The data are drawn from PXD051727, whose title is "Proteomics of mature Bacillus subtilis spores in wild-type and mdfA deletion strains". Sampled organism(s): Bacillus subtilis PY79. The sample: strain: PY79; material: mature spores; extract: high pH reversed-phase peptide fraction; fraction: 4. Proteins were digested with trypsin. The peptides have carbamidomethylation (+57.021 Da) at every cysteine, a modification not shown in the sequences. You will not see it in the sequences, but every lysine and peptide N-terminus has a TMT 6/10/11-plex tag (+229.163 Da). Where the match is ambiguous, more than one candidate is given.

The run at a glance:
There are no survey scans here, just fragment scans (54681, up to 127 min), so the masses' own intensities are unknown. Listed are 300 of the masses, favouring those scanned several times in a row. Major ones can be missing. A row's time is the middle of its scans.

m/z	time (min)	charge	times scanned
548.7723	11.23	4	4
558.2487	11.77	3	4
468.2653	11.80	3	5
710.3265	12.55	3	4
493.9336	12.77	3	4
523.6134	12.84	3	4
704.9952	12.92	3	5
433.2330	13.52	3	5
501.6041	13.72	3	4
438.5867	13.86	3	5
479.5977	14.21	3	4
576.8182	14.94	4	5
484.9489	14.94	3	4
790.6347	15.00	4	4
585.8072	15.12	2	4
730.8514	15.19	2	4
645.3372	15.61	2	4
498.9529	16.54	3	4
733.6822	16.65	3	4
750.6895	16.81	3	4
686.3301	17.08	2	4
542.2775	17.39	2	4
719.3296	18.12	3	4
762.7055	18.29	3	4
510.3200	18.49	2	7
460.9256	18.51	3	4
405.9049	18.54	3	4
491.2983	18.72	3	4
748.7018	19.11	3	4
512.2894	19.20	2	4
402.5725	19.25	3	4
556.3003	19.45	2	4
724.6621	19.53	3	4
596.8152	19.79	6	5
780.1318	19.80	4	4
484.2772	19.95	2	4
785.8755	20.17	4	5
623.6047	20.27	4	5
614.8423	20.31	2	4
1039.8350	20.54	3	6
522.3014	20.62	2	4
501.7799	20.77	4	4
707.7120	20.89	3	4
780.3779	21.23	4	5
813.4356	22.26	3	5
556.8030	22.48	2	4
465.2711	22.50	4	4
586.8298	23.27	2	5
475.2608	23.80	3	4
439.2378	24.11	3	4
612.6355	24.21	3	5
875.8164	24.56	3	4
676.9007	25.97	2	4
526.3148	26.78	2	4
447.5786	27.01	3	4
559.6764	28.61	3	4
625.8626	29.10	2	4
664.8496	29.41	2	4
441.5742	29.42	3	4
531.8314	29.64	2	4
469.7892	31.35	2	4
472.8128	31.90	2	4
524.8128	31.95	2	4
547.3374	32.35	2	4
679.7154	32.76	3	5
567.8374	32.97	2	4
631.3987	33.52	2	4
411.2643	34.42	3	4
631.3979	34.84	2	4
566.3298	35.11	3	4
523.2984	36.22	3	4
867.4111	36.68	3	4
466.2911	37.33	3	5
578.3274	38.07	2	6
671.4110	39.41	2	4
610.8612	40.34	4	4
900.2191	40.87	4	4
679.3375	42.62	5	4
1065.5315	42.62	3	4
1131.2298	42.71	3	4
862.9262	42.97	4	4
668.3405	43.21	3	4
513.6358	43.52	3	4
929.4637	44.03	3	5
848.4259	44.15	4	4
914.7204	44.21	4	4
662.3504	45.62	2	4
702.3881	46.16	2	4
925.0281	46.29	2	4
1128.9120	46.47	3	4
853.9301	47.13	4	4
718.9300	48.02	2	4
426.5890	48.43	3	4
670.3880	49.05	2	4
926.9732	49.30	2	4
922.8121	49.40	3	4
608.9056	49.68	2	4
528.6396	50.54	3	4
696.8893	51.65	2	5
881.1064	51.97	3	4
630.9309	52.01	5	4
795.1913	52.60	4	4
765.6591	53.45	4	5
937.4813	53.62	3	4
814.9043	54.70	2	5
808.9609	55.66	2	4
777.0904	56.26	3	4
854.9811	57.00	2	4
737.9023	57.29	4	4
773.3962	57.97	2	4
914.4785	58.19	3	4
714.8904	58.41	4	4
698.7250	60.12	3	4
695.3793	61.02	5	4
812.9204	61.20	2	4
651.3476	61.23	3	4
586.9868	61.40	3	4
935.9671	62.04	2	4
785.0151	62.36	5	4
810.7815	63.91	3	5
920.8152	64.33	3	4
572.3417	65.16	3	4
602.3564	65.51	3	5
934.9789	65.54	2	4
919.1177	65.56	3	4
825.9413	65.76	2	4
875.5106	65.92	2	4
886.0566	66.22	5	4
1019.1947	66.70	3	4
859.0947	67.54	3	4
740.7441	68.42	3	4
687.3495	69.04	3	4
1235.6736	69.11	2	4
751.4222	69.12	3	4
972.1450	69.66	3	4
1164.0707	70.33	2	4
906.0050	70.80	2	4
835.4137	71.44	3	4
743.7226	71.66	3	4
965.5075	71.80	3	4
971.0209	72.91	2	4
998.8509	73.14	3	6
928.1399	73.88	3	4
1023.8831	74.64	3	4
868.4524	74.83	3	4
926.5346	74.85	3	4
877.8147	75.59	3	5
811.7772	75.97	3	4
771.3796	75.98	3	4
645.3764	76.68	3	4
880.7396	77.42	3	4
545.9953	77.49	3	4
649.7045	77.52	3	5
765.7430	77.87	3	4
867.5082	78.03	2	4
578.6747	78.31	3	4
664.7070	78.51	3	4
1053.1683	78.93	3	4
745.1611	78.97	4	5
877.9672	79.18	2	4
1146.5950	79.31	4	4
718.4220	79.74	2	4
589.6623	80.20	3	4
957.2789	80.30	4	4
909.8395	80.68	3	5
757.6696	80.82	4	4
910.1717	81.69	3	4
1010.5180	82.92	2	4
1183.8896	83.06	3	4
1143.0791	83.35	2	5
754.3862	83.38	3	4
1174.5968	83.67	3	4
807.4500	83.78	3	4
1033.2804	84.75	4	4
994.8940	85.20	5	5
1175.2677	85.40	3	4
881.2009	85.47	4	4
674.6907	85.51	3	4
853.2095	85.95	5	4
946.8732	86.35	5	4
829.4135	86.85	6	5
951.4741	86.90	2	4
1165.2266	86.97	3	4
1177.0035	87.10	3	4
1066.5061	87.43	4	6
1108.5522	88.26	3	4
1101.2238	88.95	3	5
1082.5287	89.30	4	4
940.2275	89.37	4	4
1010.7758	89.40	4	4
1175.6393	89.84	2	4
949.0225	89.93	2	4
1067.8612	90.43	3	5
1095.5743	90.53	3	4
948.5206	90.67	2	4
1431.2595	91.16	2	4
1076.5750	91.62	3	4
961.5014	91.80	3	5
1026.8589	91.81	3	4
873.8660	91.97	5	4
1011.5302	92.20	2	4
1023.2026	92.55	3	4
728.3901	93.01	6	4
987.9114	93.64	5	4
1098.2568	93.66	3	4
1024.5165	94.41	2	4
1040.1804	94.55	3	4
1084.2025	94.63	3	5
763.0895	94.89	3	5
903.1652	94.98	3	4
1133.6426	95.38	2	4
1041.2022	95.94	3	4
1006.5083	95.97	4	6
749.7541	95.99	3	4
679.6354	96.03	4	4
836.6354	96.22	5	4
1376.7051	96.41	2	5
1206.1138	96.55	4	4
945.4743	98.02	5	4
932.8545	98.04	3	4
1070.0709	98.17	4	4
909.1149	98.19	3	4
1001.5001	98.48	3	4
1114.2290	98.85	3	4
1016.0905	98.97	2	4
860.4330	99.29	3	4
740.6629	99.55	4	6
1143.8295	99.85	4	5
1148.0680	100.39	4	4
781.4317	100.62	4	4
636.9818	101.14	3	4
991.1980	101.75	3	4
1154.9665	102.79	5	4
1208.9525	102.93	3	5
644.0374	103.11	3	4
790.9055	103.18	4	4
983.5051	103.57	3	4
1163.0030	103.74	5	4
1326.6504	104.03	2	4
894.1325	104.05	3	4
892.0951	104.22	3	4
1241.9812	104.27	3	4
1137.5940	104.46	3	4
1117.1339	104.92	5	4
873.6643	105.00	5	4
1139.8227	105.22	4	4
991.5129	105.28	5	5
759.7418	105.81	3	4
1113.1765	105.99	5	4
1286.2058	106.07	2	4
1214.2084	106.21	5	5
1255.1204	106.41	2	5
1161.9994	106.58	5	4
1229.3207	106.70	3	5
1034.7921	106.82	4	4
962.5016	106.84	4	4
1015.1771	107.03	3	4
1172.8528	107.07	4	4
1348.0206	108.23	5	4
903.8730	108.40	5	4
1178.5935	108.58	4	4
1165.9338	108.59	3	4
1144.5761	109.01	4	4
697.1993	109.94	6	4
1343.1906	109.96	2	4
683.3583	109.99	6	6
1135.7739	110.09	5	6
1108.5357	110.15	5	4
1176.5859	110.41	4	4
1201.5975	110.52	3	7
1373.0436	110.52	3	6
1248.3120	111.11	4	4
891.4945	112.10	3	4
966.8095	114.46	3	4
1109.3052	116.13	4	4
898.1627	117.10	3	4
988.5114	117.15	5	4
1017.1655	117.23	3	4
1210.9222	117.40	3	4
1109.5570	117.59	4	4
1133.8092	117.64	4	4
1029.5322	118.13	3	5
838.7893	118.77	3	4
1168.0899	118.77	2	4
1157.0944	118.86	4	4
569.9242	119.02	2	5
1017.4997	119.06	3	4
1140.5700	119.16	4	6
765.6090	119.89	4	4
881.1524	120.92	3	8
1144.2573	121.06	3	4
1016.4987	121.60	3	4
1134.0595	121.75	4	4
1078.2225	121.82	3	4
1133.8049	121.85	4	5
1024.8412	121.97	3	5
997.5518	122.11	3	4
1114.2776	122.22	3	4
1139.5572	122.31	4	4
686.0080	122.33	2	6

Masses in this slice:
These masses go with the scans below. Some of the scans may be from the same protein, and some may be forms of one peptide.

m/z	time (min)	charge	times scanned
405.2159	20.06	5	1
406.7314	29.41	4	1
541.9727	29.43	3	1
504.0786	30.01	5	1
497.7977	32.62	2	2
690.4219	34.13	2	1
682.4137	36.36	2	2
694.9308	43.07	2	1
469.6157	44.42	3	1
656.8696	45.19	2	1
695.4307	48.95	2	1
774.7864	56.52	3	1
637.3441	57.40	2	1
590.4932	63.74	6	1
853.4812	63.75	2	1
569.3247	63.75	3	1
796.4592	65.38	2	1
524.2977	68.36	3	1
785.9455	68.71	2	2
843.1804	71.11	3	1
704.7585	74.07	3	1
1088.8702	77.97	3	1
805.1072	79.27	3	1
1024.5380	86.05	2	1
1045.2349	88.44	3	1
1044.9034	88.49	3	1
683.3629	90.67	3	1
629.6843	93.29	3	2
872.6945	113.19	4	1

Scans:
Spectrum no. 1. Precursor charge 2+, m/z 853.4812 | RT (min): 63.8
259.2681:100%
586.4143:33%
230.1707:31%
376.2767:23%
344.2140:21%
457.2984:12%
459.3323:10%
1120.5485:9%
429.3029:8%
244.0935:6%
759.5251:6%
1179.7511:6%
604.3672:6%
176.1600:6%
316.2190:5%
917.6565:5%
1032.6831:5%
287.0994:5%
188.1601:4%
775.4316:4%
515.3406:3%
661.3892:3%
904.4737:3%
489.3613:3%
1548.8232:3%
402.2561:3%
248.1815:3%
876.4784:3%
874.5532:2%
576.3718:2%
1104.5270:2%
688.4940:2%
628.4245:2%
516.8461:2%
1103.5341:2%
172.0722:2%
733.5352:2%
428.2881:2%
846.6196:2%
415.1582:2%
Best match: NLFGNETDPIK (prob. 0.99)
Protein: UPF0111 protein YkaA (ykaA, O34454)
Ions assigned: 586.41 y3+, 230.17 whole tag, 376.28 y1+, 344.21 b1+, 457.30 b2+, 1120.55 b8+, 429.30 a2+, 604.37 b3+, 316.22 a1+, 775.43 b5+, 661.39 b4+, 904.47 b6+, 489.36 y2+, 876.48 a6+, 576.37 a3+

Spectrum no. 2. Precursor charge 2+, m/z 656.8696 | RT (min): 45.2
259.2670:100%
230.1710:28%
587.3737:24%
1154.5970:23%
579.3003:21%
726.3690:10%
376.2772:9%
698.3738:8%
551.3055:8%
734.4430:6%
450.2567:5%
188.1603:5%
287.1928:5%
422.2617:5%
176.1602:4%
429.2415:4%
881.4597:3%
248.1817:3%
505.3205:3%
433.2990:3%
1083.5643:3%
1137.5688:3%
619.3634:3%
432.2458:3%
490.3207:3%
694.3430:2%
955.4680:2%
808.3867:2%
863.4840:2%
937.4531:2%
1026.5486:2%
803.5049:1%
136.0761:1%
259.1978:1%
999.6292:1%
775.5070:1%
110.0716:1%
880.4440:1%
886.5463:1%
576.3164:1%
Best match: GYEFPGGK (prob. 0.99)
Protein: Putative 8-oxo-dGTP diphosphatase YtkD (ytkD, O35013)
Ions assigned: 230.17 whole tag, 587.37 y4+, 579.30 b3+, 726.37 b4+, 376.28 y1+, 698.37 a4+, 551.31 a3+, 734.44 y5+, 450.26 b2+, 287.19 b1+, 422.26 a2+, 433.30 y2+, 432.25 y6++, 490.32 y3+, 863.48 y6+, 1026.55 y7+, 136.08 imm. Y, 259.20 a1+, 880.44 b6+

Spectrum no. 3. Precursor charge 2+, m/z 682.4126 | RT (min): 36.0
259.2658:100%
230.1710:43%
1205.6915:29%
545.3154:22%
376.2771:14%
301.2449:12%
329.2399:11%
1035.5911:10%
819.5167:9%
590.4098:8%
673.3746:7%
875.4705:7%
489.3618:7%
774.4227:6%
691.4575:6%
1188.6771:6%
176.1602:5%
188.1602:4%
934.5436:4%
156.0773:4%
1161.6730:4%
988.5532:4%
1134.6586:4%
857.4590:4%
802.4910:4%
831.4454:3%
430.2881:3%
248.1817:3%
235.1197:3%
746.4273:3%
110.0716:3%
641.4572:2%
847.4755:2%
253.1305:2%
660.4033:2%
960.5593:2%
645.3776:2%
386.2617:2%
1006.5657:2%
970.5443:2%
Best match: VTN(+0.98)QTTLK (prob. 0.99)
Protein: UPF0111 protein YkaA (ykaA, O34454)
Ions assigned: 230.17 whole tag, 545.32 b3+, 376.28 y1+, 301.24 a1+, 329.24 b1+, 1035.59 y7+, 819.52 y5+, 590.41 y3+, 673.37 b4+, 875.47 b6+, 489.36 y2+, 774.42 b5+, 691.46 y4+, 934.54 y6+, 988.55 b7+, 857.46 b6-H2O+, 802.49 y5-NH3+, 430.29 b2+, 746.43 a5+, 847.48 a6+, 960.56 a7+, 645.38 a4+, 970.54 b7-H2O+

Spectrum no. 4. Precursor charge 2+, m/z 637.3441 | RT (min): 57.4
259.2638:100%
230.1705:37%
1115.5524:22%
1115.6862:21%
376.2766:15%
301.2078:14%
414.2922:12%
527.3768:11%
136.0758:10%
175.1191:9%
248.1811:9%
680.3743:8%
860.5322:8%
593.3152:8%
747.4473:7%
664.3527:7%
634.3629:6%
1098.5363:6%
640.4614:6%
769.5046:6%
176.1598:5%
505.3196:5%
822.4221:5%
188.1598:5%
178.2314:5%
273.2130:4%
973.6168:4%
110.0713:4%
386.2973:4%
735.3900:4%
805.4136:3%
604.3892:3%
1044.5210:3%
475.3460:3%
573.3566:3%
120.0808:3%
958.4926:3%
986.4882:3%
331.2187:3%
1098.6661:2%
Best match: TFDAASYLR via the M+1 peak (prob. 0.85)
Protein: Cyclic-di-AMP phosphodiesterase GdpP (gdpP, P37484)
Ions assigned: 230.17 whole tag, 136.08 imm. Y, 175.12 y1+, 680.37 y6+, 593.32 b3+, 664.35 b4+, 822.42 b6+, 735.39 b5+, 120.08 imm. F, 331.22 b1+

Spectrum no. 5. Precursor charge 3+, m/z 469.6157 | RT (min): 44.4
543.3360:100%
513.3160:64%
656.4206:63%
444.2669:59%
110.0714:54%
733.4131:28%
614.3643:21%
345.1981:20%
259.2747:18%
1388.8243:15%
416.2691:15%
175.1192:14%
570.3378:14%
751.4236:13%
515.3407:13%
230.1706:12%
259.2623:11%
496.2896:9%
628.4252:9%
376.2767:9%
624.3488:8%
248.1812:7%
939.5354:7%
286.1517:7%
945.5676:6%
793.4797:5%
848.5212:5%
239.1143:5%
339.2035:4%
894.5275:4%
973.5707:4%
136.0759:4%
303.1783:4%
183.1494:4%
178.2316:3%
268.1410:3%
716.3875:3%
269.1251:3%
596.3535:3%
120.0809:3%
Best match: DVVIHTPLQR (prob. 0.99)
Protein: L-threonine dehydratase biosynthetic IlvA (ilvA, P37946)
Ions assigned: 543.34 b3+, 513.32 y4+, 656.42 b4+, 444.27 b2+, 110.07 imm. H, 733.41 y6-H2O+, 614.36 y5+, 345.20 b1+, 175.12 y1+, 751.42 y6+, 515.34 a3+, 230.17 whole tag, 496.29 b7++, 628.43 a4+, 286.15 y2-NH3+, 945.57 y8-H2O+, 793.48 b5+, 239.11 int. HT, 339.20 int. PLQ, 894.53 b6+, 973.57 b7-H2O+, 303.18 y2+, 596.35 y5-H2O+

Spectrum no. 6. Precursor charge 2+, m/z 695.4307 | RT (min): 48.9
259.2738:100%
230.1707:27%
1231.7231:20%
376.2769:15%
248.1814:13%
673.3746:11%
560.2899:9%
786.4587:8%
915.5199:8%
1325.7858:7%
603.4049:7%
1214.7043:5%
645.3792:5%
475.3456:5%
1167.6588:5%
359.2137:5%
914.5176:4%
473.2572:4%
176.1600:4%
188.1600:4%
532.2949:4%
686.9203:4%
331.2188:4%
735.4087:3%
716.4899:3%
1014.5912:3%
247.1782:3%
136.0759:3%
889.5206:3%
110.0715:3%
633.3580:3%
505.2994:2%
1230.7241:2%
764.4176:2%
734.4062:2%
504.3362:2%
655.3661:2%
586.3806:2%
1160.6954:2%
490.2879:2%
Best match: ENSLIQVK via the M+1 peak (prob. 0.99)
Protein: L-threonine dehydratase biosynthetic IlvA (ilvA, P37946)
Ions assigned: 230.17 whole tag, 376.28 y1+, 673.37 b4+, 560.29 b3+, 786.46 b5+, 915.52 b6+ isotope, 603.40 y3+, 645.38 a4+, 475.35 y2+, 359.21 b1+, 914.52 b6+, 473.26 b2+, 532.29 a3+, 331.22 a1+, 716.49 y4+, 655.37 b4-H2O+, 586.38 y3-NH3+

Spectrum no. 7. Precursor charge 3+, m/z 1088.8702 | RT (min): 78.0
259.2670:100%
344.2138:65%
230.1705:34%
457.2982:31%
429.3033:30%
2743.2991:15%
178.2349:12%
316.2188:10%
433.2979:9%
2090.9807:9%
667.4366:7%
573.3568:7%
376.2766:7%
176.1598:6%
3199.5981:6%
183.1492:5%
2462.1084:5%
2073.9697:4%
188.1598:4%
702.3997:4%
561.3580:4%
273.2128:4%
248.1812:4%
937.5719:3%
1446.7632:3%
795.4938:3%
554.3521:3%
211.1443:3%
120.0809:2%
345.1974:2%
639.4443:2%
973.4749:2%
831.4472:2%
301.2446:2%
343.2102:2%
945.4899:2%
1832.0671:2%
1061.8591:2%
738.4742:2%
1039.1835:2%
Best match: unidentified

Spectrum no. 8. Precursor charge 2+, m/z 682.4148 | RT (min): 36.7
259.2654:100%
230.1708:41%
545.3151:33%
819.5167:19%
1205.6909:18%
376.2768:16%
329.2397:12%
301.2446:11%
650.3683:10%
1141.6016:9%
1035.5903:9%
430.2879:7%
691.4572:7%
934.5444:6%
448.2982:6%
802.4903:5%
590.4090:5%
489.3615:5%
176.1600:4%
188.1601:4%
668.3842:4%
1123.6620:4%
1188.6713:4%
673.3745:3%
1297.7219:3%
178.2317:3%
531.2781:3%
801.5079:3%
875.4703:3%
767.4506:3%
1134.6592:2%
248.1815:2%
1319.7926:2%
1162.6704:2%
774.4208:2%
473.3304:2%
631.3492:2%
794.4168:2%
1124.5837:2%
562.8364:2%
The same precursor as scan 3. Recurring here: scan 3's b6+, y1+, y2+, y3+, y4+, y5+, y6+ and y7+.
Best match: VTN(+0.98)QTTLK (prob. 0.99)
Protein: UPF0111 protein YkaA (ykaA, O34454)
Ions assigned: 230.17 whole tag, 545.32 b3+, 819.52 y5+, 376.28 y1+, 329.24 b1+, 301.24 a1+, 1035.59 y7+, 430.29 b2+, 691.46 y4+, 934.54 y6+, 802.49 y5-NH3+, 590.41 y3+, 489.36 y2+, 673.37 b4+, 801.51 y5-H2O+, 875.47 b6+, 774.42 b5+

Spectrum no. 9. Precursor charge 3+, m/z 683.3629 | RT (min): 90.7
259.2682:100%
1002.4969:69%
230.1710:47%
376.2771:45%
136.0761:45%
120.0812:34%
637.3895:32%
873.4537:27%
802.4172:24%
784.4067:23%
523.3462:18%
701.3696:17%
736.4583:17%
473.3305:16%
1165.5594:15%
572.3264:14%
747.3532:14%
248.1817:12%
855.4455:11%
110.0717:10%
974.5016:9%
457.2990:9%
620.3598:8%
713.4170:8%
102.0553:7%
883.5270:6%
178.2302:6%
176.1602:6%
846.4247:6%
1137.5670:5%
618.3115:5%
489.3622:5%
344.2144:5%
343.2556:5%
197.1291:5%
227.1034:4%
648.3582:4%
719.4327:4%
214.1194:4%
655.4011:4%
Best match: NIDETAEYFVNFK (prob. 0.99)
Protein: UPF0111 protein YkaA (ykaA, O34454)
Ions assigned: 1002.50 b7+, 230.17 whole tag, 376.28 y1+, 136.08 imm. Y, 120.08 imm. F, 637.39 y3+, 873.45 b6+, 802.42 b5+, 784.41 b5-H2O+, 523.35 y2+, 701.37 b4+, 736.46 y4+, 1165.56 b8+, 572.33 b3+, 855.45 b6-H2O+, 974.50 a7+, 457.30 b2+, 620.36 y3-NH3+, 102.06 imm. E, 883.53 y5+, 1137.57 a8+, 344.21 b1+, 719.43 y4-NH3+, 214.12 int. VN

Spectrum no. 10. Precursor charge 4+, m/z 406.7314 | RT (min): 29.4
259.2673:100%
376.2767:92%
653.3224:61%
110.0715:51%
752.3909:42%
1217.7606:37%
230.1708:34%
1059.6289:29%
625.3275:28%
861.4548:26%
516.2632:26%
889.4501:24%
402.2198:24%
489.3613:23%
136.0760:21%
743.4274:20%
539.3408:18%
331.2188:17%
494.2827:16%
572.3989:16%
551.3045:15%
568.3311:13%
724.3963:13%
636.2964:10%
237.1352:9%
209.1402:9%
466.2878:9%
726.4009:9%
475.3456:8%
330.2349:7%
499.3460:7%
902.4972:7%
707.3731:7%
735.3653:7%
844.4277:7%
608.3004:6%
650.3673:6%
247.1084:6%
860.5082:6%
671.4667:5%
Best match: GDNHVHVM(+15.99)IK (prob. 0.99)
Protein: UPF0111 protein YkaA (ykaA, O34454)
Ions assigned: 376.28 y1+, 653.32 b4+, 110.07 imm. H, 752.39 b5+, 230.17 whole tag, 625.33 a4+, 861.45 a6+, 516.26 b3+, 889.45 b6+, 402.22 b2+, 489.36 y2+, 572.40 y3-CH4SO+, 724.40 a5+, 636.30 b4-NH3+, 237.14 int. HV, 209.14 int. HV-CO, 735.37 b5-NH3+, 671.47 y4-CH4SO+

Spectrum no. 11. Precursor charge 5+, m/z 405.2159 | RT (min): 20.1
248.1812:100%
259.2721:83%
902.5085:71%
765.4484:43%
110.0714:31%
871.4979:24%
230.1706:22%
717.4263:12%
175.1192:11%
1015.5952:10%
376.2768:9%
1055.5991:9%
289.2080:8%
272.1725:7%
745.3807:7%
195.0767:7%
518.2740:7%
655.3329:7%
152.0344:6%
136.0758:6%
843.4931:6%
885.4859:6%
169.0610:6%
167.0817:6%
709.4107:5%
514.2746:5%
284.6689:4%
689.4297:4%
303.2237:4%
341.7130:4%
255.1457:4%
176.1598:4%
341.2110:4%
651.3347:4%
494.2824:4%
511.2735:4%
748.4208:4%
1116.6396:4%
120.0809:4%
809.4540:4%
Best match: unassigned

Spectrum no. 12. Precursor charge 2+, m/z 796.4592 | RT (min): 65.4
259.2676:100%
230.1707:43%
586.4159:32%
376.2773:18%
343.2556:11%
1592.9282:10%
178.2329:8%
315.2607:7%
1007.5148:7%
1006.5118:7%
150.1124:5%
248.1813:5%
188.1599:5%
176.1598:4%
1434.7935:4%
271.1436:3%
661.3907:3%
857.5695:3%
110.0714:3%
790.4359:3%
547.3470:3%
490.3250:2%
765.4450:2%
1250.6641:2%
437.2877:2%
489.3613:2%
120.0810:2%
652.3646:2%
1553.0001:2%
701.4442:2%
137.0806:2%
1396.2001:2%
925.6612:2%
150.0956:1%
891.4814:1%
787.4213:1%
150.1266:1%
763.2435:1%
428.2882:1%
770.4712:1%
Compared with scan 1, the neutral mass is about 114.04 Da lighter. Recurring here: that scan's y1+, y2+ and y3+. Moved by the same mass: that scan's b2+ to 343.26 (b1+ here), b3+ to 490.33 (b2+ here), b4+ to 547.35 (b3+ here), b5+ to 661.39 (b4+ here), b6+ to 790.44 (b5+ here).
Best match: LFGNETDPIK (prob. 0.99)
Protein: UPF0111 protein YkaA (ykaA, O34454)
Ions assigned: 230.17 whole tag, 586.42 y3+, 376.28 y1+, 343.26 b1+, 315.26 a1+, 1007.51 b7+ isotope, 1006.51 b7+, 661.39 b4+, 790.44 b5+, 547.35 b3+, 490.33 b2+, 489.36 y2+, 120.08 imm. F, 701.44 y4+, 891.48 b6+

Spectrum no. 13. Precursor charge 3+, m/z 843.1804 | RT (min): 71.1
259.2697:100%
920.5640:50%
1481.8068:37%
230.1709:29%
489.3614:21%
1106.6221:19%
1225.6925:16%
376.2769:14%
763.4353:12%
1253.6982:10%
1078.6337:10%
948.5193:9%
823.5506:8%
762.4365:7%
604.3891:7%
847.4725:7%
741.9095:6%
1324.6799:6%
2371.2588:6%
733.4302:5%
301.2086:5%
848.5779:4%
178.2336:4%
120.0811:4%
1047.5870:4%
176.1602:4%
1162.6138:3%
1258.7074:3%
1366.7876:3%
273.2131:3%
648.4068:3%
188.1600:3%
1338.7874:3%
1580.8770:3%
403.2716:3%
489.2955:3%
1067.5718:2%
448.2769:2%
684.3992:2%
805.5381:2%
Best match: no reliable match

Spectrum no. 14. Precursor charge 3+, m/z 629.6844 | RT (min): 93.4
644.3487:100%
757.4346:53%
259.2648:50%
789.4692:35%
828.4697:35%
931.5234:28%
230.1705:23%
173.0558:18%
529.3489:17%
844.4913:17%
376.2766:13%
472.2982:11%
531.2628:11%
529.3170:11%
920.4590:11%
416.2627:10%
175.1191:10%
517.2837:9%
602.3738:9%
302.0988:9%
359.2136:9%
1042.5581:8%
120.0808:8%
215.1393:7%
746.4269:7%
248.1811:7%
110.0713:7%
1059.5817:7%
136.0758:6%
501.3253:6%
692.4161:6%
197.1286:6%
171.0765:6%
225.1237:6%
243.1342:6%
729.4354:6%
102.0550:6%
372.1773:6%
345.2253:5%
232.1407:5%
Best match: ELGDLAQSSLDLALGR (prob. 0.99)
Protein: Cyclic-di-AMP phosphodiesterase GdpP (gdpP, P37484)
Ions assigned: 644.35 b4+, 757.43 b5+, 828.47 b6+, 931.52 y9+, 230.17 whole tag, 173.06 int. GD, 529.35 y5+, 844.49 y8+, 472.30 b2+, 529.32 b3+, 416.26 y4+, 175.12 y1+, 359.21 b1+, 1042.56 y10-NH3+, 1059.58 y10+, 501.33 a3+, 729.44 a5+, 102.06 imm. E, 345.23 y3+, 232.14 y2+

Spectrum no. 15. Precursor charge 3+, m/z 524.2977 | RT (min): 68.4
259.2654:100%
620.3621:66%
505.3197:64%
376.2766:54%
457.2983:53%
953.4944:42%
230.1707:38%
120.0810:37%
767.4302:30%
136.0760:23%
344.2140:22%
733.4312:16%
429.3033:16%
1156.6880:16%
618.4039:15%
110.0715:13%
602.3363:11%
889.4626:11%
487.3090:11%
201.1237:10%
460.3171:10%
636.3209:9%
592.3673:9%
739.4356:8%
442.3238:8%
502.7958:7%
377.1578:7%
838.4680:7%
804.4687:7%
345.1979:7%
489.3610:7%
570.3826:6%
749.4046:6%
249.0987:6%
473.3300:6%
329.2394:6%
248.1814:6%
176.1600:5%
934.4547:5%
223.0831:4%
Best match: NIYFADIEK (prob. 0.90)
Protein: Putative 8-oxo-dGTP diphosphatase YtkD (ytkD, O35013)
Ions assigned: 620.36 b3+, 505.32 y2+, 376.28 y1+, 457.30 b2+, 953.49 b6+, 230.17 whole tag, 120.08 imm. F, 767.43 b4+, 136.08 imm. Y, 344.21 b1+, 733.43 y4+, 429.30 a2+, 618.40 y3+, 487.31 y2-H2O+, 592.37 a3+, 739.44 a4+, 838.47 b5+, 804.47 y5+

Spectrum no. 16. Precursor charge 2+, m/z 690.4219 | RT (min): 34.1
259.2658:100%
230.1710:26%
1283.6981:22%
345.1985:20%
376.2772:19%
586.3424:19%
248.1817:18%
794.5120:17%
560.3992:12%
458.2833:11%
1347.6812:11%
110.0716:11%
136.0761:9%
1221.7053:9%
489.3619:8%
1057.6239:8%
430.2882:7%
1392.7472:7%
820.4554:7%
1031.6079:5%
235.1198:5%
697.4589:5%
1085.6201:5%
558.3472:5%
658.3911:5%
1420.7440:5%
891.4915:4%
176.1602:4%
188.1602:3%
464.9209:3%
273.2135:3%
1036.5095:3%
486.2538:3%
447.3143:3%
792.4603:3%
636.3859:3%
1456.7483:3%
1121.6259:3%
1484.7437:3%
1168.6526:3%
Best match: DIQPHAIK (prob. 0.99)
Protein: UPF0111 protein YkaA (ykaA, O34454)
Ions assigned: 230.17 whole tag, 345.20 b1+, 376.28 y1+, 586.34 b3+, 794.51 y5+, 560.40 y3+, 458.28 b2+, 110.07 imm. H, 489.36 y2+, 430.29 a2+, 820.46 b5+, 697.46 y4+, 558.35 a3+, 891.49 b6+, 792.46 a5+

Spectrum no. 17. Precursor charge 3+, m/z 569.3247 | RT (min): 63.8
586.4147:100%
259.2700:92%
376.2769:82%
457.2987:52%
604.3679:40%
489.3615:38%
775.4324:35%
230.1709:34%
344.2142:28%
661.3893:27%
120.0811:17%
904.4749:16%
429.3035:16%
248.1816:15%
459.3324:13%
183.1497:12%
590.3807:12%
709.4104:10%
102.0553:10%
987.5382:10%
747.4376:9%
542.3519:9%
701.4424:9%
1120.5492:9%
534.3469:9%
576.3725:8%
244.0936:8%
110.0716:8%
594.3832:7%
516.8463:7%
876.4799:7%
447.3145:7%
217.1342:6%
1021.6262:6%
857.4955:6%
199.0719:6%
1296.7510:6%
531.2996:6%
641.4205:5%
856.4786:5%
Same neutral mass as scan 1, in a different charge state and at about the same time. Shared peaks include scan 1's b3+, b4+, b5+, b6+, b8+, y1+, y2+ and y3+.
Best match: NLFGNETDPIK (prob. 0.99)
Protein: UPF0111 protein YkaA (ykaA, O34454)
Ions assigned: 586.41 y3+, 376.28 y1+, 457.30 b2+, 604.37 b3+, 489.36 y2+, 775.43 b5+, 230.17 whole tag, 344.21 b1+, 661.39 b4+, 120.08 imm. F, 904.47 b6+, 429.30 a2+, 102.06 imm. E, 747.44 a5+, 701.44 y4+, 1120.55 b8+, 576.37 a3+, 244.09 int. NE, 876.48 a6+
Apparently also in the isolation window: LAQVSEEIAGTK [z=3] - 534.35 y3+, 542.35 b3+, 641.42 b4+, 857.50 b6+

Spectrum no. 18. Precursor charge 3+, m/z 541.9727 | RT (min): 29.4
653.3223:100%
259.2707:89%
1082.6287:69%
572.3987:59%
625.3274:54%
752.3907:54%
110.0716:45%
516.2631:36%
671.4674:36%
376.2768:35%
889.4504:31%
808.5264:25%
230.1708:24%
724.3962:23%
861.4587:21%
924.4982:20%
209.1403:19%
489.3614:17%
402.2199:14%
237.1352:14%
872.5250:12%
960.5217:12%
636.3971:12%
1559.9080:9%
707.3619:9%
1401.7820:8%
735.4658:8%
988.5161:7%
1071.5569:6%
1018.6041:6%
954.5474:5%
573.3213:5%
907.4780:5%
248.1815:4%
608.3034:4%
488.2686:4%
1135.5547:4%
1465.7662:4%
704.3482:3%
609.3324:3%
Same neutral mass as scan 10, in a different charge state and at about the same time. Recurring here: that scan's b2+, b3+, b4+, b5+, b6+, y1+ and y2+.
Best match: GDNHVHVM(+15.99)IK (prob. 0.99)
Protein: UPF0111 protein YkaA (ykaA, O34454)
Ions assigned: 653.32 b4+, 572.40 y3-CH4SO+, 625.33 a4+, 752.39 b5+, 110.07 imm. H, 516.26 b3+, 671.47 y4-CH4SO+, 376.28 y1+, 889.45 b6+, 808.53 y5-CH4SO+, 230.17 whole tag, 724.40 a5+, 861.46 a6+, 209.14 int. HV-CO, 489.36 y2+, 402.22 b2+, 237.14 int. HV, 872.53 y5+, 960.52 a7+, 636.40 y3+, 735.47 y4+, 988.52 b7+, 1071.56 b8-CH4SO+, 488.27 a3+, 1135.55 b8+

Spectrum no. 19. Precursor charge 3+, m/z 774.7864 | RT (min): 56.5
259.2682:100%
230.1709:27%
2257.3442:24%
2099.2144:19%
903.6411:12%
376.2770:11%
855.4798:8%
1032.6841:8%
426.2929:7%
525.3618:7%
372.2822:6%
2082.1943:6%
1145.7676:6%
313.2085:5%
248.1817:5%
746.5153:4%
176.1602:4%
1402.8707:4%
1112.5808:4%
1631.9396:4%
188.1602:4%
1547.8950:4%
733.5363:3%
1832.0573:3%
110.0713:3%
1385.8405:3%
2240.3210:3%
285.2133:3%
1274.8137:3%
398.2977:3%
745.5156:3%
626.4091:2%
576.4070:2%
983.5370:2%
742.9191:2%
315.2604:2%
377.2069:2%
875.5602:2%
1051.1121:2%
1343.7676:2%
Best match: M(+15.99)IVTNDQELEGLKK via the M+1 peak (prob. 0.90)
Protein: Methionine aminopeptidase 2 (mapB, O34484)
Ions assigned: 230.17 whole tag, 903.64 y4+, 376.28 y1+, 855.48 b6-CH4SO+, 1032.68 y5+, 426.29 b2-CH4SO+, 525.36 b3-CH4SO+, 1145.77 y6+, 1402.87 y8+, 1112.58 b8-CH4SO+, 1631.94 y10+, 733.54 y2+, 1832.06 y12+, 1385.84 y8-NH3+, 1274.81 y7+, 626.41 b4-CH4SO+, 983.54 b7-CH4SO+, 377.21 b1+

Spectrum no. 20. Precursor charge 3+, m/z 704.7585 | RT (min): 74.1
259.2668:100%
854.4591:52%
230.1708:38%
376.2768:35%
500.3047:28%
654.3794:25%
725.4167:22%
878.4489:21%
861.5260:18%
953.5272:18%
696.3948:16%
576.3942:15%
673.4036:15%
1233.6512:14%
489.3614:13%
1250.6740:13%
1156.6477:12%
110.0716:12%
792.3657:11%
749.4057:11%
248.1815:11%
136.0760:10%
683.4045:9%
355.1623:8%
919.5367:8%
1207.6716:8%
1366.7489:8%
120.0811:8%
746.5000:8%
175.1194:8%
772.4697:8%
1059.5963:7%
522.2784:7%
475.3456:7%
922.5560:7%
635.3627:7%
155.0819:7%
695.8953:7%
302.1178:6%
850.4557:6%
Best match: AAQPGAEVLAIDGITVK via the M+1 peak (prob. 0.99)
Protein: Guanosine import ATP-binding protein NupO (nupO, O05253)
Ions assigned: 854.46 b7+, 230.17 whole tag, 376.28 y1+, 500.30 b3+, 654.38 b5+, 725.42 b6+, 861.53 y6+, 953.53 b8+, 576.39 y3+, 355.16 int. PGAE, 746.50 y5+, 475.35 y2+

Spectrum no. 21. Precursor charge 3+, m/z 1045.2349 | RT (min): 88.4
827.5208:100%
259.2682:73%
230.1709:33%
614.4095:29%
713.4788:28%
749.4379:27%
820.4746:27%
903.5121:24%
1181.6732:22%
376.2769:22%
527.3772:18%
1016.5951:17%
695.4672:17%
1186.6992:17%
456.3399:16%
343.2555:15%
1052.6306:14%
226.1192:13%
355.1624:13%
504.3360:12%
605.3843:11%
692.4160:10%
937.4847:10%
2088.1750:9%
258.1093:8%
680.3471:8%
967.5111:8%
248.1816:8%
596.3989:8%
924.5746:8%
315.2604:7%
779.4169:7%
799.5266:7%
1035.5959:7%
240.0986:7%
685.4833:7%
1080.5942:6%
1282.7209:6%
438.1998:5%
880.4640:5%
Best match: IIASVNPQETTEQELGLLM(+15.99)AGSTQK via the M+1 peak (prob. 0.98)
Protein: Guanosine import ATP-binding protein NupO (nupO, O05253)
Ions assigned: 827.52 b6+, 230.17 whole tag, 614.41 b4+, 713.48 b5+, 749.44 y5+, 820.47 y6+, 903.51 y7-CH4SO+, 1181.67 b9+, 376.28 y1+, 527.38 b3+, 1016.60 y8-CH4SO+, 695.47 b5-H2O+, 1186.70 y10-CH4SO+, 456.34 b2+, 343.26 b1+, 1052.63 b8+, 226.12 int. PQ, 355.16 int. PQE, 504.34 y2+, 605.38 y3+, 692.42 y4+, 258.11 int. QE, 967.51 y7+, 596.40 b4-H2O+, 924.57 b7+, 315.26 a1+, 799.53 a6+, 240.10 int. QE-H2O, 685.48 a5+, 1080.59 y8+, 1282.72 b10+

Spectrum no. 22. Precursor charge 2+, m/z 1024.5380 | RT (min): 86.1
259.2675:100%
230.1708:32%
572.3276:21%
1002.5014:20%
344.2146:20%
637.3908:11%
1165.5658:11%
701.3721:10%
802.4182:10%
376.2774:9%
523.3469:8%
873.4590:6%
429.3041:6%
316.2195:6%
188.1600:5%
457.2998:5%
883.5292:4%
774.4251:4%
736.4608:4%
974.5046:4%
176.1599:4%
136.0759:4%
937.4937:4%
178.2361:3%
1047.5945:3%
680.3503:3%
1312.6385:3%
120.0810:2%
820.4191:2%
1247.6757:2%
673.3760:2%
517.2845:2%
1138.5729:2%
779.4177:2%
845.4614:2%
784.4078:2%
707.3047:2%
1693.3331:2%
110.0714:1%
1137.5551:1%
Same neutral mass as scan 9, in a different charge state, but 5 min earlier. Recurring here: that scan's b6+, b7+, b8+, y1+, y2+, y3+, y4+ and y5+.
Best match: NIDETAEYFVNFK (prob. 0.99)
Protein: UPF0111 protein YkaA (ykaA, O34454)
Ions assigned: 230.17 whole tag, 572.33 b3+, 1002.50 b7+, 344.21 b1+, 637.39 y3+, 1165.57 b8+, 701.37 b4+, 802.42 b5+, 376.28 y1+, 523.35 y2+, 873.46 b6+, 429.30 a2+, 316.22 a1+, 457.30 b2+, 883.53 y5+, 774.43 a5+, 736.46 y4+, 974.50 a7+, 136.08 imm. Y, 1312.64 b9+, 120.08 imm. F, 673.38 a4+, 845.46 a6+, 784.41 b5-H2O+

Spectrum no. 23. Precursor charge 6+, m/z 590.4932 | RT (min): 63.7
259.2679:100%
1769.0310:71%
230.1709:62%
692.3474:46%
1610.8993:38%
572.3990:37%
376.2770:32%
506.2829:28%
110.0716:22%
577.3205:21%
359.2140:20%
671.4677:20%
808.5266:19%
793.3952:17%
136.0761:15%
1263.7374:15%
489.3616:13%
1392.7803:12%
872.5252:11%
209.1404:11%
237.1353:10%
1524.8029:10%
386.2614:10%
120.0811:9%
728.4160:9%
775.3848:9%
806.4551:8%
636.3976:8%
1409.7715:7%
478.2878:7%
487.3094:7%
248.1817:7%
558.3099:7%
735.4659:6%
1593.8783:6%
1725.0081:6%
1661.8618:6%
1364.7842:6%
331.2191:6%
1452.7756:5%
Best match: EFADTLKEYETKGDNHVHVM(+15.99)IK via the M+1 peak (prob. 0.90); else EFADTLKEYETKGDN(+0.98)HVHVM(+15.99)IK (prob. 0.05)
Protein: UPF0111 protein YkaA (ykaA, O34454)
Ions assigned for the first candidate: 230.17 whole tag, 692.35 b4+, 572.40 y3-CH4SO+, 376.28 y1+, 506.28 b2+, 110.07 imm. H, 577.32 b3+, 359.21 b1+, 671.47 y4-CH4SO+, 808.53 y5-CH4SO+, 793.40 b5+, 136.08 imm. Y, 1263.74 b7+, 489.36 y2+, 1392.78 b8+, 872.53 y5+, 209.14 int. HV-CO, 237.14 int. HV, 1524.80 b20++, 120.08 imm. F, 775.38 b5-H2O+, 636.40 y3+, 478.29 a2+, 487.31 int. KE, 735.47 y4+, 1364.78 a8+, 331.22 a1+

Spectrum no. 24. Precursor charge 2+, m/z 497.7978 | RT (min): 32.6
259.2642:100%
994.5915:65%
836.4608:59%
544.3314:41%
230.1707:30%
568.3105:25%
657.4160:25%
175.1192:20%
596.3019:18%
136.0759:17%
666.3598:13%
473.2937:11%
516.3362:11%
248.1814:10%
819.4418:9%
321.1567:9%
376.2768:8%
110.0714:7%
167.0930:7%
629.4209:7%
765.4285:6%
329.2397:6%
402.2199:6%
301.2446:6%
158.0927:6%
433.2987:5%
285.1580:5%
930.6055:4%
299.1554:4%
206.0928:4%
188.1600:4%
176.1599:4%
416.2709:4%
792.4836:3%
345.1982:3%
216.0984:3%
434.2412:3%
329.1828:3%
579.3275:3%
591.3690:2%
Best match: VSGALYR (prob. 0.99)
Protein: Uncharacterized oxidoreductase YuxG (yuxG, P40747)
Ions assigned: 994.59 prec+, 544.33 b4+, 230.17 whole tag, 657.42 b5+, 175.12 y1+, 136.08 imm. Y, 666.36 y6+, 473.29 b3+, 516.34 a4+, 321.16 y2-NH3+, 629.42 a5+, 329.24 b1+, 301.24 a1+, 158.09 y1-NH3+, 416.27 b2+, 216.10 int. SGA, 434.24 y3-NH3+, 329.18 int. SGAL, 579.33 y5+

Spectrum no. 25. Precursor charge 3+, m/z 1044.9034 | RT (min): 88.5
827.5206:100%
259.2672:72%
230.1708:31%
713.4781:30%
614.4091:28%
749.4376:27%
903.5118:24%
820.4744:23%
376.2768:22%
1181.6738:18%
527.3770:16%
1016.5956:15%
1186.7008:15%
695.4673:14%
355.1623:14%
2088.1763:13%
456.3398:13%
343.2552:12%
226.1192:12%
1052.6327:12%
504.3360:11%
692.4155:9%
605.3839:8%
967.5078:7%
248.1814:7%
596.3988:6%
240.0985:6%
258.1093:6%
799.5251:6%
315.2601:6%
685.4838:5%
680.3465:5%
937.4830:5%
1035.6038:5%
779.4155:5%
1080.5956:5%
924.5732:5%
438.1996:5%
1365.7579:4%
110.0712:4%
Best match: IIASVNPQETTEQELGLLM(+15.99)AGSTQK (prob. 0.99)
Protein: Guanosine import ATP-binding protein NupO (nupO, O05253)
Ions assigned: 827.52 b6+, 230.17 whole tag, 713.48 b5+, 614.41 b4+, 749.44 y5+, 903.51 y7-CH4SO+, 820.47 y6+, 376.28 y1+, 1181.67 b9+, 527.38 b3+, 1016.60 y8-CH4SO+, 1186.70 y10-CH4SO+, 695.47 b5-H2O+, 355.16 int. PQE, 456.34 b2+, 343.26 b1+, 226.12 int. PQ, 1052.63 b8+, 504.34 y2+, 692.42 y4+, 605.38 y3+, 967.51 y7+, 596.40 b4-H2O+, 240.10 int. QE-H2O, 258.11 int. QE, 799.53 a6+, 315.26 a1+, 685.48 a5+, 1035.60 b8-NH3+, 1080.60 y8+, 924.57 b7+, 1365.76 b11-H2O+

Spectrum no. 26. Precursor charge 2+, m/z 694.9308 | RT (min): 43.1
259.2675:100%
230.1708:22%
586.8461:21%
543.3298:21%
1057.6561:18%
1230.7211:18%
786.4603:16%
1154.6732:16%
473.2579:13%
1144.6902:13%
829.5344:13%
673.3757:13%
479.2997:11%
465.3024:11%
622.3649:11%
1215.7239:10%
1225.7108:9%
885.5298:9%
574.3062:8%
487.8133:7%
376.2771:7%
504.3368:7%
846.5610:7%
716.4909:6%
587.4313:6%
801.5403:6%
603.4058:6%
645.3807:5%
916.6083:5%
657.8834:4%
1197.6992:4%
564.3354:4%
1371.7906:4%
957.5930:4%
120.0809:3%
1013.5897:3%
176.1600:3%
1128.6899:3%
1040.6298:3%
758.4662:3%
Best match: GADTVLVQK (prob. 0.99)
Protein: Cyclic-di-AMP phosphodiesterase GdpP (gdpP, P37484)
Ions assigned: 230.17 whole tag, 543.33 y8-NH3++, 786.46 b6+, 473.26 b3+, 673.38 b5+, 885.53 b7+, 574.31 b4+, 376.28 y1+, 504.34 y2+, 716.49 y4+, 603.41 y3+, 645.38 a5+, 916.61 y6+, 1013.59 b8+, 758.47 a6+

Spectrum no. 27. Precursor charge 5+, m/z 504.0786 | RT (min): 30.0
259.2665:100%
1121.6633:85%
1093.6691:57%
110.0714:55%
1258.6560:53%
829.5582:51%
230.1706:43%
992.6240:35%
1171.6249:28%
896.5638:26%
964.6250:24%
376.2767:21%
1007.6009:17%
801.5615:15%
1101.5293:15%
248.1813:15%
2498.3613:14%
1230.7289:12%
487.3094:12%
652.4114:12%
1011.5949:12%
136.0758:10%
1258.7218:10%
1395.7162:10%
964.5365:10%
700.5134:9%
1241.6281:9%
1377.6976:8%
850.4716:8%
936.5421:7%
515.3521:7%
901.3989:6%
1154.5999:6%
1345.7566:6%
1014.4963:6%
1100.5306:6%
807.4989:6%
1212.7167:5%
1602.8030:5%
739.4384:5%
Best match: IKEYEHSCDNLHRK (prob. 0.99)
Protein: UPF0111 protein YkaA (ykaA, O34454)
Ions assigned: 1121.66 b5+, 1093.67 a5+, 110.07 imm. H, 1258.66 y8+, 829.56 b3+, 230.17 whole tag, 992.62 b4+, 1171.62 y7+, 896.56 y5+, 964.63 a4+, 376.28 y1+, 801.56 a3+, 1230.73 a6+, 487.31 int. KE, 652.41 y3-NH3+, 1011.59 y6+, 136.08 imm. Y, 1258.72 b6+, 1395.72 y9+, 700.51 b2+, 1241.63 y8-NH3+, 1377.70 y9-H2O+, 515.35 y2-NH3+, 1154.60 y7-NH3+, 1345.76 b7+, 1602.80 b9-H2O+

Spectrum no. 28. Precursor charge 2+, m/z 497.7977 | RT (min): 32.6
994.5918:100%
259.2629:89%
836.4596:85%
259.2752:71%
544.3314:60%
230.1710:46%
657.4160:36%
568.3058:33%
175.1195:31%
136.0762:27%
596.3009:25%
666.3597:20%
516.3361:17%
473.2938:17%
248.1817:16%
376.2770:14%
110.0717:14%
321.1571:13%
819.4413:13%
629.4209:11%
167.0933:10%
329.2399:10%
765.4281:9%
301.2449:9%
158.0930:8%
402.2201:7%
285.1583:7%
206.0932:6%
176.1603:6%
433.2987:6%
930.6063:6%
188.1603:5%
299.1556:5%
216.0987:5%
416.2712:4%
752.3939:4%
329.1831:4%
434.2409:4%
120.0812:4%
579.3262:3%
Same precursor as scan 24 and at about the same time. Recurring here: scan 24's b1+, b2+, b3+, b4+, b5+, y1+, y5+ and y6+.
Best match: VSGALYR (prob. 0.99)
Protein: Uncharacterized oxidoreductase YuxG (yuxG, P40747)
Ions assigned: 994.59 prec+, 544.33 b4+, 230.17 whole tag, 657.42 b5+, 175.12 y1+, 136.08 imm. Y, 666.36 y6+, 516.34 a4+, 473.29 b3+, 321.16 y2-NH3+, 629.42 a5+, 329.24 b1+, 301.24 a1+, 158.09 y1-NH3+, 216.10 int. SGA, 416.27 b2+, 329.18 int. SGAL, 434.24 y3-NH3+, 579.33 y5+

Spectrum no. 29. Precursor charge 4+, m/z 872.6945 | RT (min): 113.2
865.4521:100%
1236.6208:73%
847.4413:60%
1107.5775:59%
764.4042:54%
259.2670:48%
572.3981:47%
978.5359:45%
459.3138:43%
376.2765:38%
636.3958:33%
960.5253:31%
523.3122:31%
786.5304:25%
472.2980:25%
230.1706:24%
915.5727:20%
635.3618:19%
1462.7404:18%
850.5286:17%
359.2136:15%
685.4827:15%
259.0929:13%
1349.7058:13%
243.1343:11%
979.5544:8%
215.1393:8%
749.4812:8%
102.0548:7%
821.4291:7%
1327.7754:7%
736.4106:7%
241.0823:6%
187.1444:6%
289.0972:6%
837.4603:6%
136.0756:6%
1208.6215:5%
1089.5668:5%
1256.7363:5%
Best match: EIYETLEEIADSCQSVANNLETIIM(+15.99)K (prob. 0.99)
Protein: UPF0111 protein YkaA (ykaA, O34454)
Ions assigned: 865.45 b5+, 1236.62 b8+, 847.44 b5-H2O+, 1107.58 b7+, 764.40 b4+, 572.40 y3-CH4SO+, 978.54 b6+, 459.31 y2-CH4SO+, 376.28 y1+, 636.40 y3+, 960.53 b6-H2O+, 523.31 y2+, 786.53 y5-CH4SO+, 472.30 b2+, 230.17 whole tag, 915.57 y6-CH4SO+, 635.36 b3+, 850.53 y5+, 359.21 b1+, 685.48 y4-CH4SO+, 259.09 int. EE, 1349.71 b9+, 243.13 int. LE, 215.14 int. TL, 749.48 y4+, 102.05 imm. E, 1327.78 y10-CH4SO+, 736.41 a4+, 241.08 int. EE-H2O, 187.14 int. TL-CO, 289.10 int. CQ, 837.46 a5+, 136.08 imm. Y, 1208.62 a8+, 1089.57 b7-H2O+, 1256.74 y9-CH4SO+

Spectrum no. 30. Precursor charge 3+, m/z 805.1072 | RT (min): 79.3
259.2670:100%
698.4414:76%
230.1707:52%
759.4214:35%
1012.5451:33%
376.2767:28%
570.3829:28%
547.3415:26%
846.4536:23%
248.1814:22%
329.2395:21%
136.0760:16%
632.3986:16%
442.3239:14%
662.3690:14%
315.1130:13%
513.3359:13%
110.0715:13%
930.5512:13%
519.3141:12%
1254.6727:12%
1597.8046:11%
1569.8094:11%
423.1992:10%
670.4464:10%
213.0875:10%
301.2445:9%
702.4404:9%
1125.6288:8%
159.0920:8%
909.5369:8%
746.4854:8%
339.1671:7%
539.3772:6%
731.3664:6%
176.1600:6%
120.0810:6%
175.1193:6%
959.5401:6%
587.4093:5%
Best match: VPLYIDWNPETQDVHK via the M+1 peak (prob. 0.90)
Protein: Uncharacterized oxidoreductase YuxG (yuxG, P40747)
Ions assigned: 230.17 whole tag, 376.28 y1+, 329.24 b1+, 136.08 imm. Y, 513.34 y2+, 110.07 imm. H, 930.55 b6+, 301.24 a1+, 702.44 b4+, 159.09 imm. W, 539.38 b3+

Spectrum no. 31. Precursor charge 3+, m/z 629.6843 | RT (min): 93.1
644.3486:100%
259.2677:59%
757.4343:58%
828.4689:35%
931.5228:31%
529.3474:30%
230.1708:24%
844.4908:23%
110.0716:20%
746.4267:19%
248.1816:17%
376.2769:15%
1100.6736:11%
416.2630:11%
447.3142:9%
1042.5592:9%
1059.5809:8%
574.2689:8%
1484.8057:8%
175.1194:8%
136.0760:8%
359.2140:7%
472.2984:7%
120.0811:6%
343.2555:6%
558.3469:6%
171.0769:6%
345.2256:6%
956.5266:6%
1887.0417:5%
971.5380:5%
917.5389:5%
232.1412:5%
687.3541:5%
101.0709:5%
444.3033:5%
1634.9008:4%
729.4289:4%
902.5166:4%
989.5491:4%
The same precursor as scan 14 and at about the same time. Shared peaks include that scan's y1+, y2+, y3+, y4+, y5+, y8+, y9+ and y10+.
Best match: ELGDLAQSSLDLALGR (prob. 0.99)
Protein: Cyclic-di-AMP phosphodiesterase GdpP (gdpP, P37484)
Ions assigned: 644.35 b4+, 757.43 b5+, 828.47 b6+, 931.52 y9+, 529.35 y5+, 230.17 whole tag, 844.49 y8+, 416.26 y4+, 1042.56 y10-NH3+, 1059.58 y10+, 175.12 y1+, 359.21 b1+, 472.30 b2+, 345.23 y3+, 956.53 b7+, 1887.04 prec+, 232.14 y2+, 101.07 imm. Q, 444.30 a2+

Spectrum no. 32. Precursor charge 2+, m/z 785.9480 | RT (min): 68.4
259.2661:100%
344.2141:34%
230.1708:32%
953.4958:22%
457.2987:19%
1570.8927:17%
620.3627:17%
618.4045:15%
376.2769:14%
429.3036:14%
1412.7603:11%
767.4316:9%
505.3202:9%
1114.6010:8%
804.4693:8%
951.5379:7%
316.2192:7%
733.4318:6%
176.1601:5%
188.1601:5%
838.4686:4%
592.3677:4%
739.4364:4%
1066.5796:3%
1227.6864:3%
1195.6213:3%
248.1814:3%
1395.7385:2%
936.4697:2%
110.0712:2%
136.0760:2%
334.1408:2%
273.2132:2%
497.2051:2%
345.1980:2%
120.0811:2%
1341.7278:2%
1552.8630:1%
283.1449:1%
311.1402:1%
The same neutral mass as scan 15, at another charge and at about the same time. Shared peaks include that scan's b4+, b5+, b6+, y1+, y2+, y3+, y4+ and y5+.
Best match: NIYFADIEK (prob. 0.99)
Protein: Putative 8-oxo-dGTP diphosphatase YtkD (ytkD, O35013)
Ions assigned: 344.21 b1+, 230.17 whole tag, 953.50 b6+, 457.30 b2+, 1570.89 prec+, 620.36 b3+, 618.40 y3+, 376.28 y1+, 429.30 a2+, 767.43 b4+, 505.32 y2+, 1114.60 y7+, 804.47 y5+, 951.54 y6+, 316.22 a1+, 733.43 y4+, 838.47 b5+, 592.37 a3+, 739.44 a4+, 1066.58 b7+, 1227.69 y8+, 1195.62 b8+, 936.47 b6-NH3+, 136.08 imm. Y, 334.14 int. FAD, 497.21 int. YFAD, 120.08 imm. F, 283.14 int. YF-CO, 311.14 int. YF

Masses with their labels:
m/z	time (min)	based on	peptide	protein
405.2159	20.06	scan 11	no label	-
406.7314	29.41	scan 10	GDNHVHVM(+15.99)IK	ykaA
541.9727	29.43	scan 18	GDNHVHVM(+15.99)IK	ykaA
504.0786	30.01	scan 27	IKEYEHSCDNLHRK	ykaA
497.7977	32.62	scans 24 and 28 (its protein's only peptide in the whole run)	VSGALYR	yuxG (rests on one peptide)
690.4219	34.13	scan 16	DIQPHAIK	ykaA
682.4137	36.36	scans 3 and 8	VTN(+0.98)QTTLK	ykaA
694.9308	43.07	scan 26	GADTVLVQK	gdpP
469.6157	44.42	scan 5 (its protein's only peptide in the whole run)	DVVIHTPLQR	ilvA (rests on one peptide)
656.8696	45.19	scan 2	GYEFPGGK	ytkD
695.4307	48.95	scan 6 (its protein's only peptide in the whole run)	ENSLIQVK via the M+1 peak	ilvA (rests on one peptide)
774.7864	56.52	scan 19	M(+15.99)IVTNDQELEGLKK via the M+1 peak	mapB
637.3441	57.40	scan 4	TFDAASYLR via the M+1 peak	gdpP
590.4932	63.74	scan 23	EFADTLKEYETKGDNHVHVM(+15.99)IK via the M+1 peak	ykaA
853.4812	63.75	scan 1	NLFGNETDPIK	ykaA
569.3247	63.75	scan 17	NLFGNETDPIK	ykaA
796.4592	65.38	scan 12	LFGNETDPIK	ykaA
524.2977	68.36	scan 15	NIYFADIEK	ytkD
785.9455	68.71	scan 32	NIYFADIEK	ytkD
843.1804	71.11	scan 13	no label	-
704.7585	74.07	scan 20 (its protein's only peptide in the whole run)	AAQPGAEVLAIDGITVK via the M+1 peak	nupO (rests on one peptide)
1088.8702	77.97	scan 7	no label	-
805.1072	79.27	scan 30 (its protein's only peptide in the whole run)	VPLYIDWNPETQDVHK via the M+1 peak	yuxG (rests on one peptide)
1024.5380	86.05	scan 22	NIDETAEYFVNFK	ykaA
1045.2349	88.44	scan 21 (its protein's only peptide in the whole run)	IIASVNPQETTEQELGLLM(+15.99)AGSTQK via the M+1 peak	nupO (rests on one peptide)
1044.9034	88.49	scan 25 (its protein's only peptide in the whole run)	IIASVNPQETTEQELGLLM(+15.99)AGSTQK	nupO (rests on one peptide)
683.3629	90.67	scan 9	NIDETAEYFVNFK	ykaA
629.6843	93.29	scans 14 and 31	ELGDLAQSSLDLALGR	gdpP
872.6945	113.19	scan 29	EIYETLEEIADSCQSVANNLETIIM(+15.99)K	ykaA

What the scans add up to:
- Scans 1, 3, 8, 9, 10, 12, 16, 17, 18, 22, 23, 27 and 29: 9 peptides of UPF0111 protein YkaA (ykaA, O34454). These scans cover residues 19-61, 137-158, 162-172 and 178-203 of its 205 residues.
- Scans 2, 15 and 32: 2 peptides of Putative 8-oxo-dGTP diphosphatase YtkD (ytkD, O35013). These scans cover residues 47-54 and 98-106 of its 158 residues.
- Scans 4, 14, 26 and 31: 3 peptides of Cyclic-di-AMP phosphodiesterase GdpP (gdpP, P37484). These scans cover residues 276-291, 511-519 and 522-530 of its 659 residues.
- Scans 5 and 6: 2 peptides of L-threonine dehydratase biosynthetic IlvA (ilvA, P37946). These scans cover residues 7-14 and 25-34 of its 422 residues.
- Scans 20, 21 and 25: 2 peptides of Guanosine import ATP-binding protein NupO (nupO, O05253). These scans cover residues 249-265 and 479-503 of its 510 residues.
- Scans 24, 28 and 30: 2 peptides of Uncharacterized oxidoreductase YuxG (yuxG, P40747). These scans cover residues 302-317 and 374-380 of its 689 residues.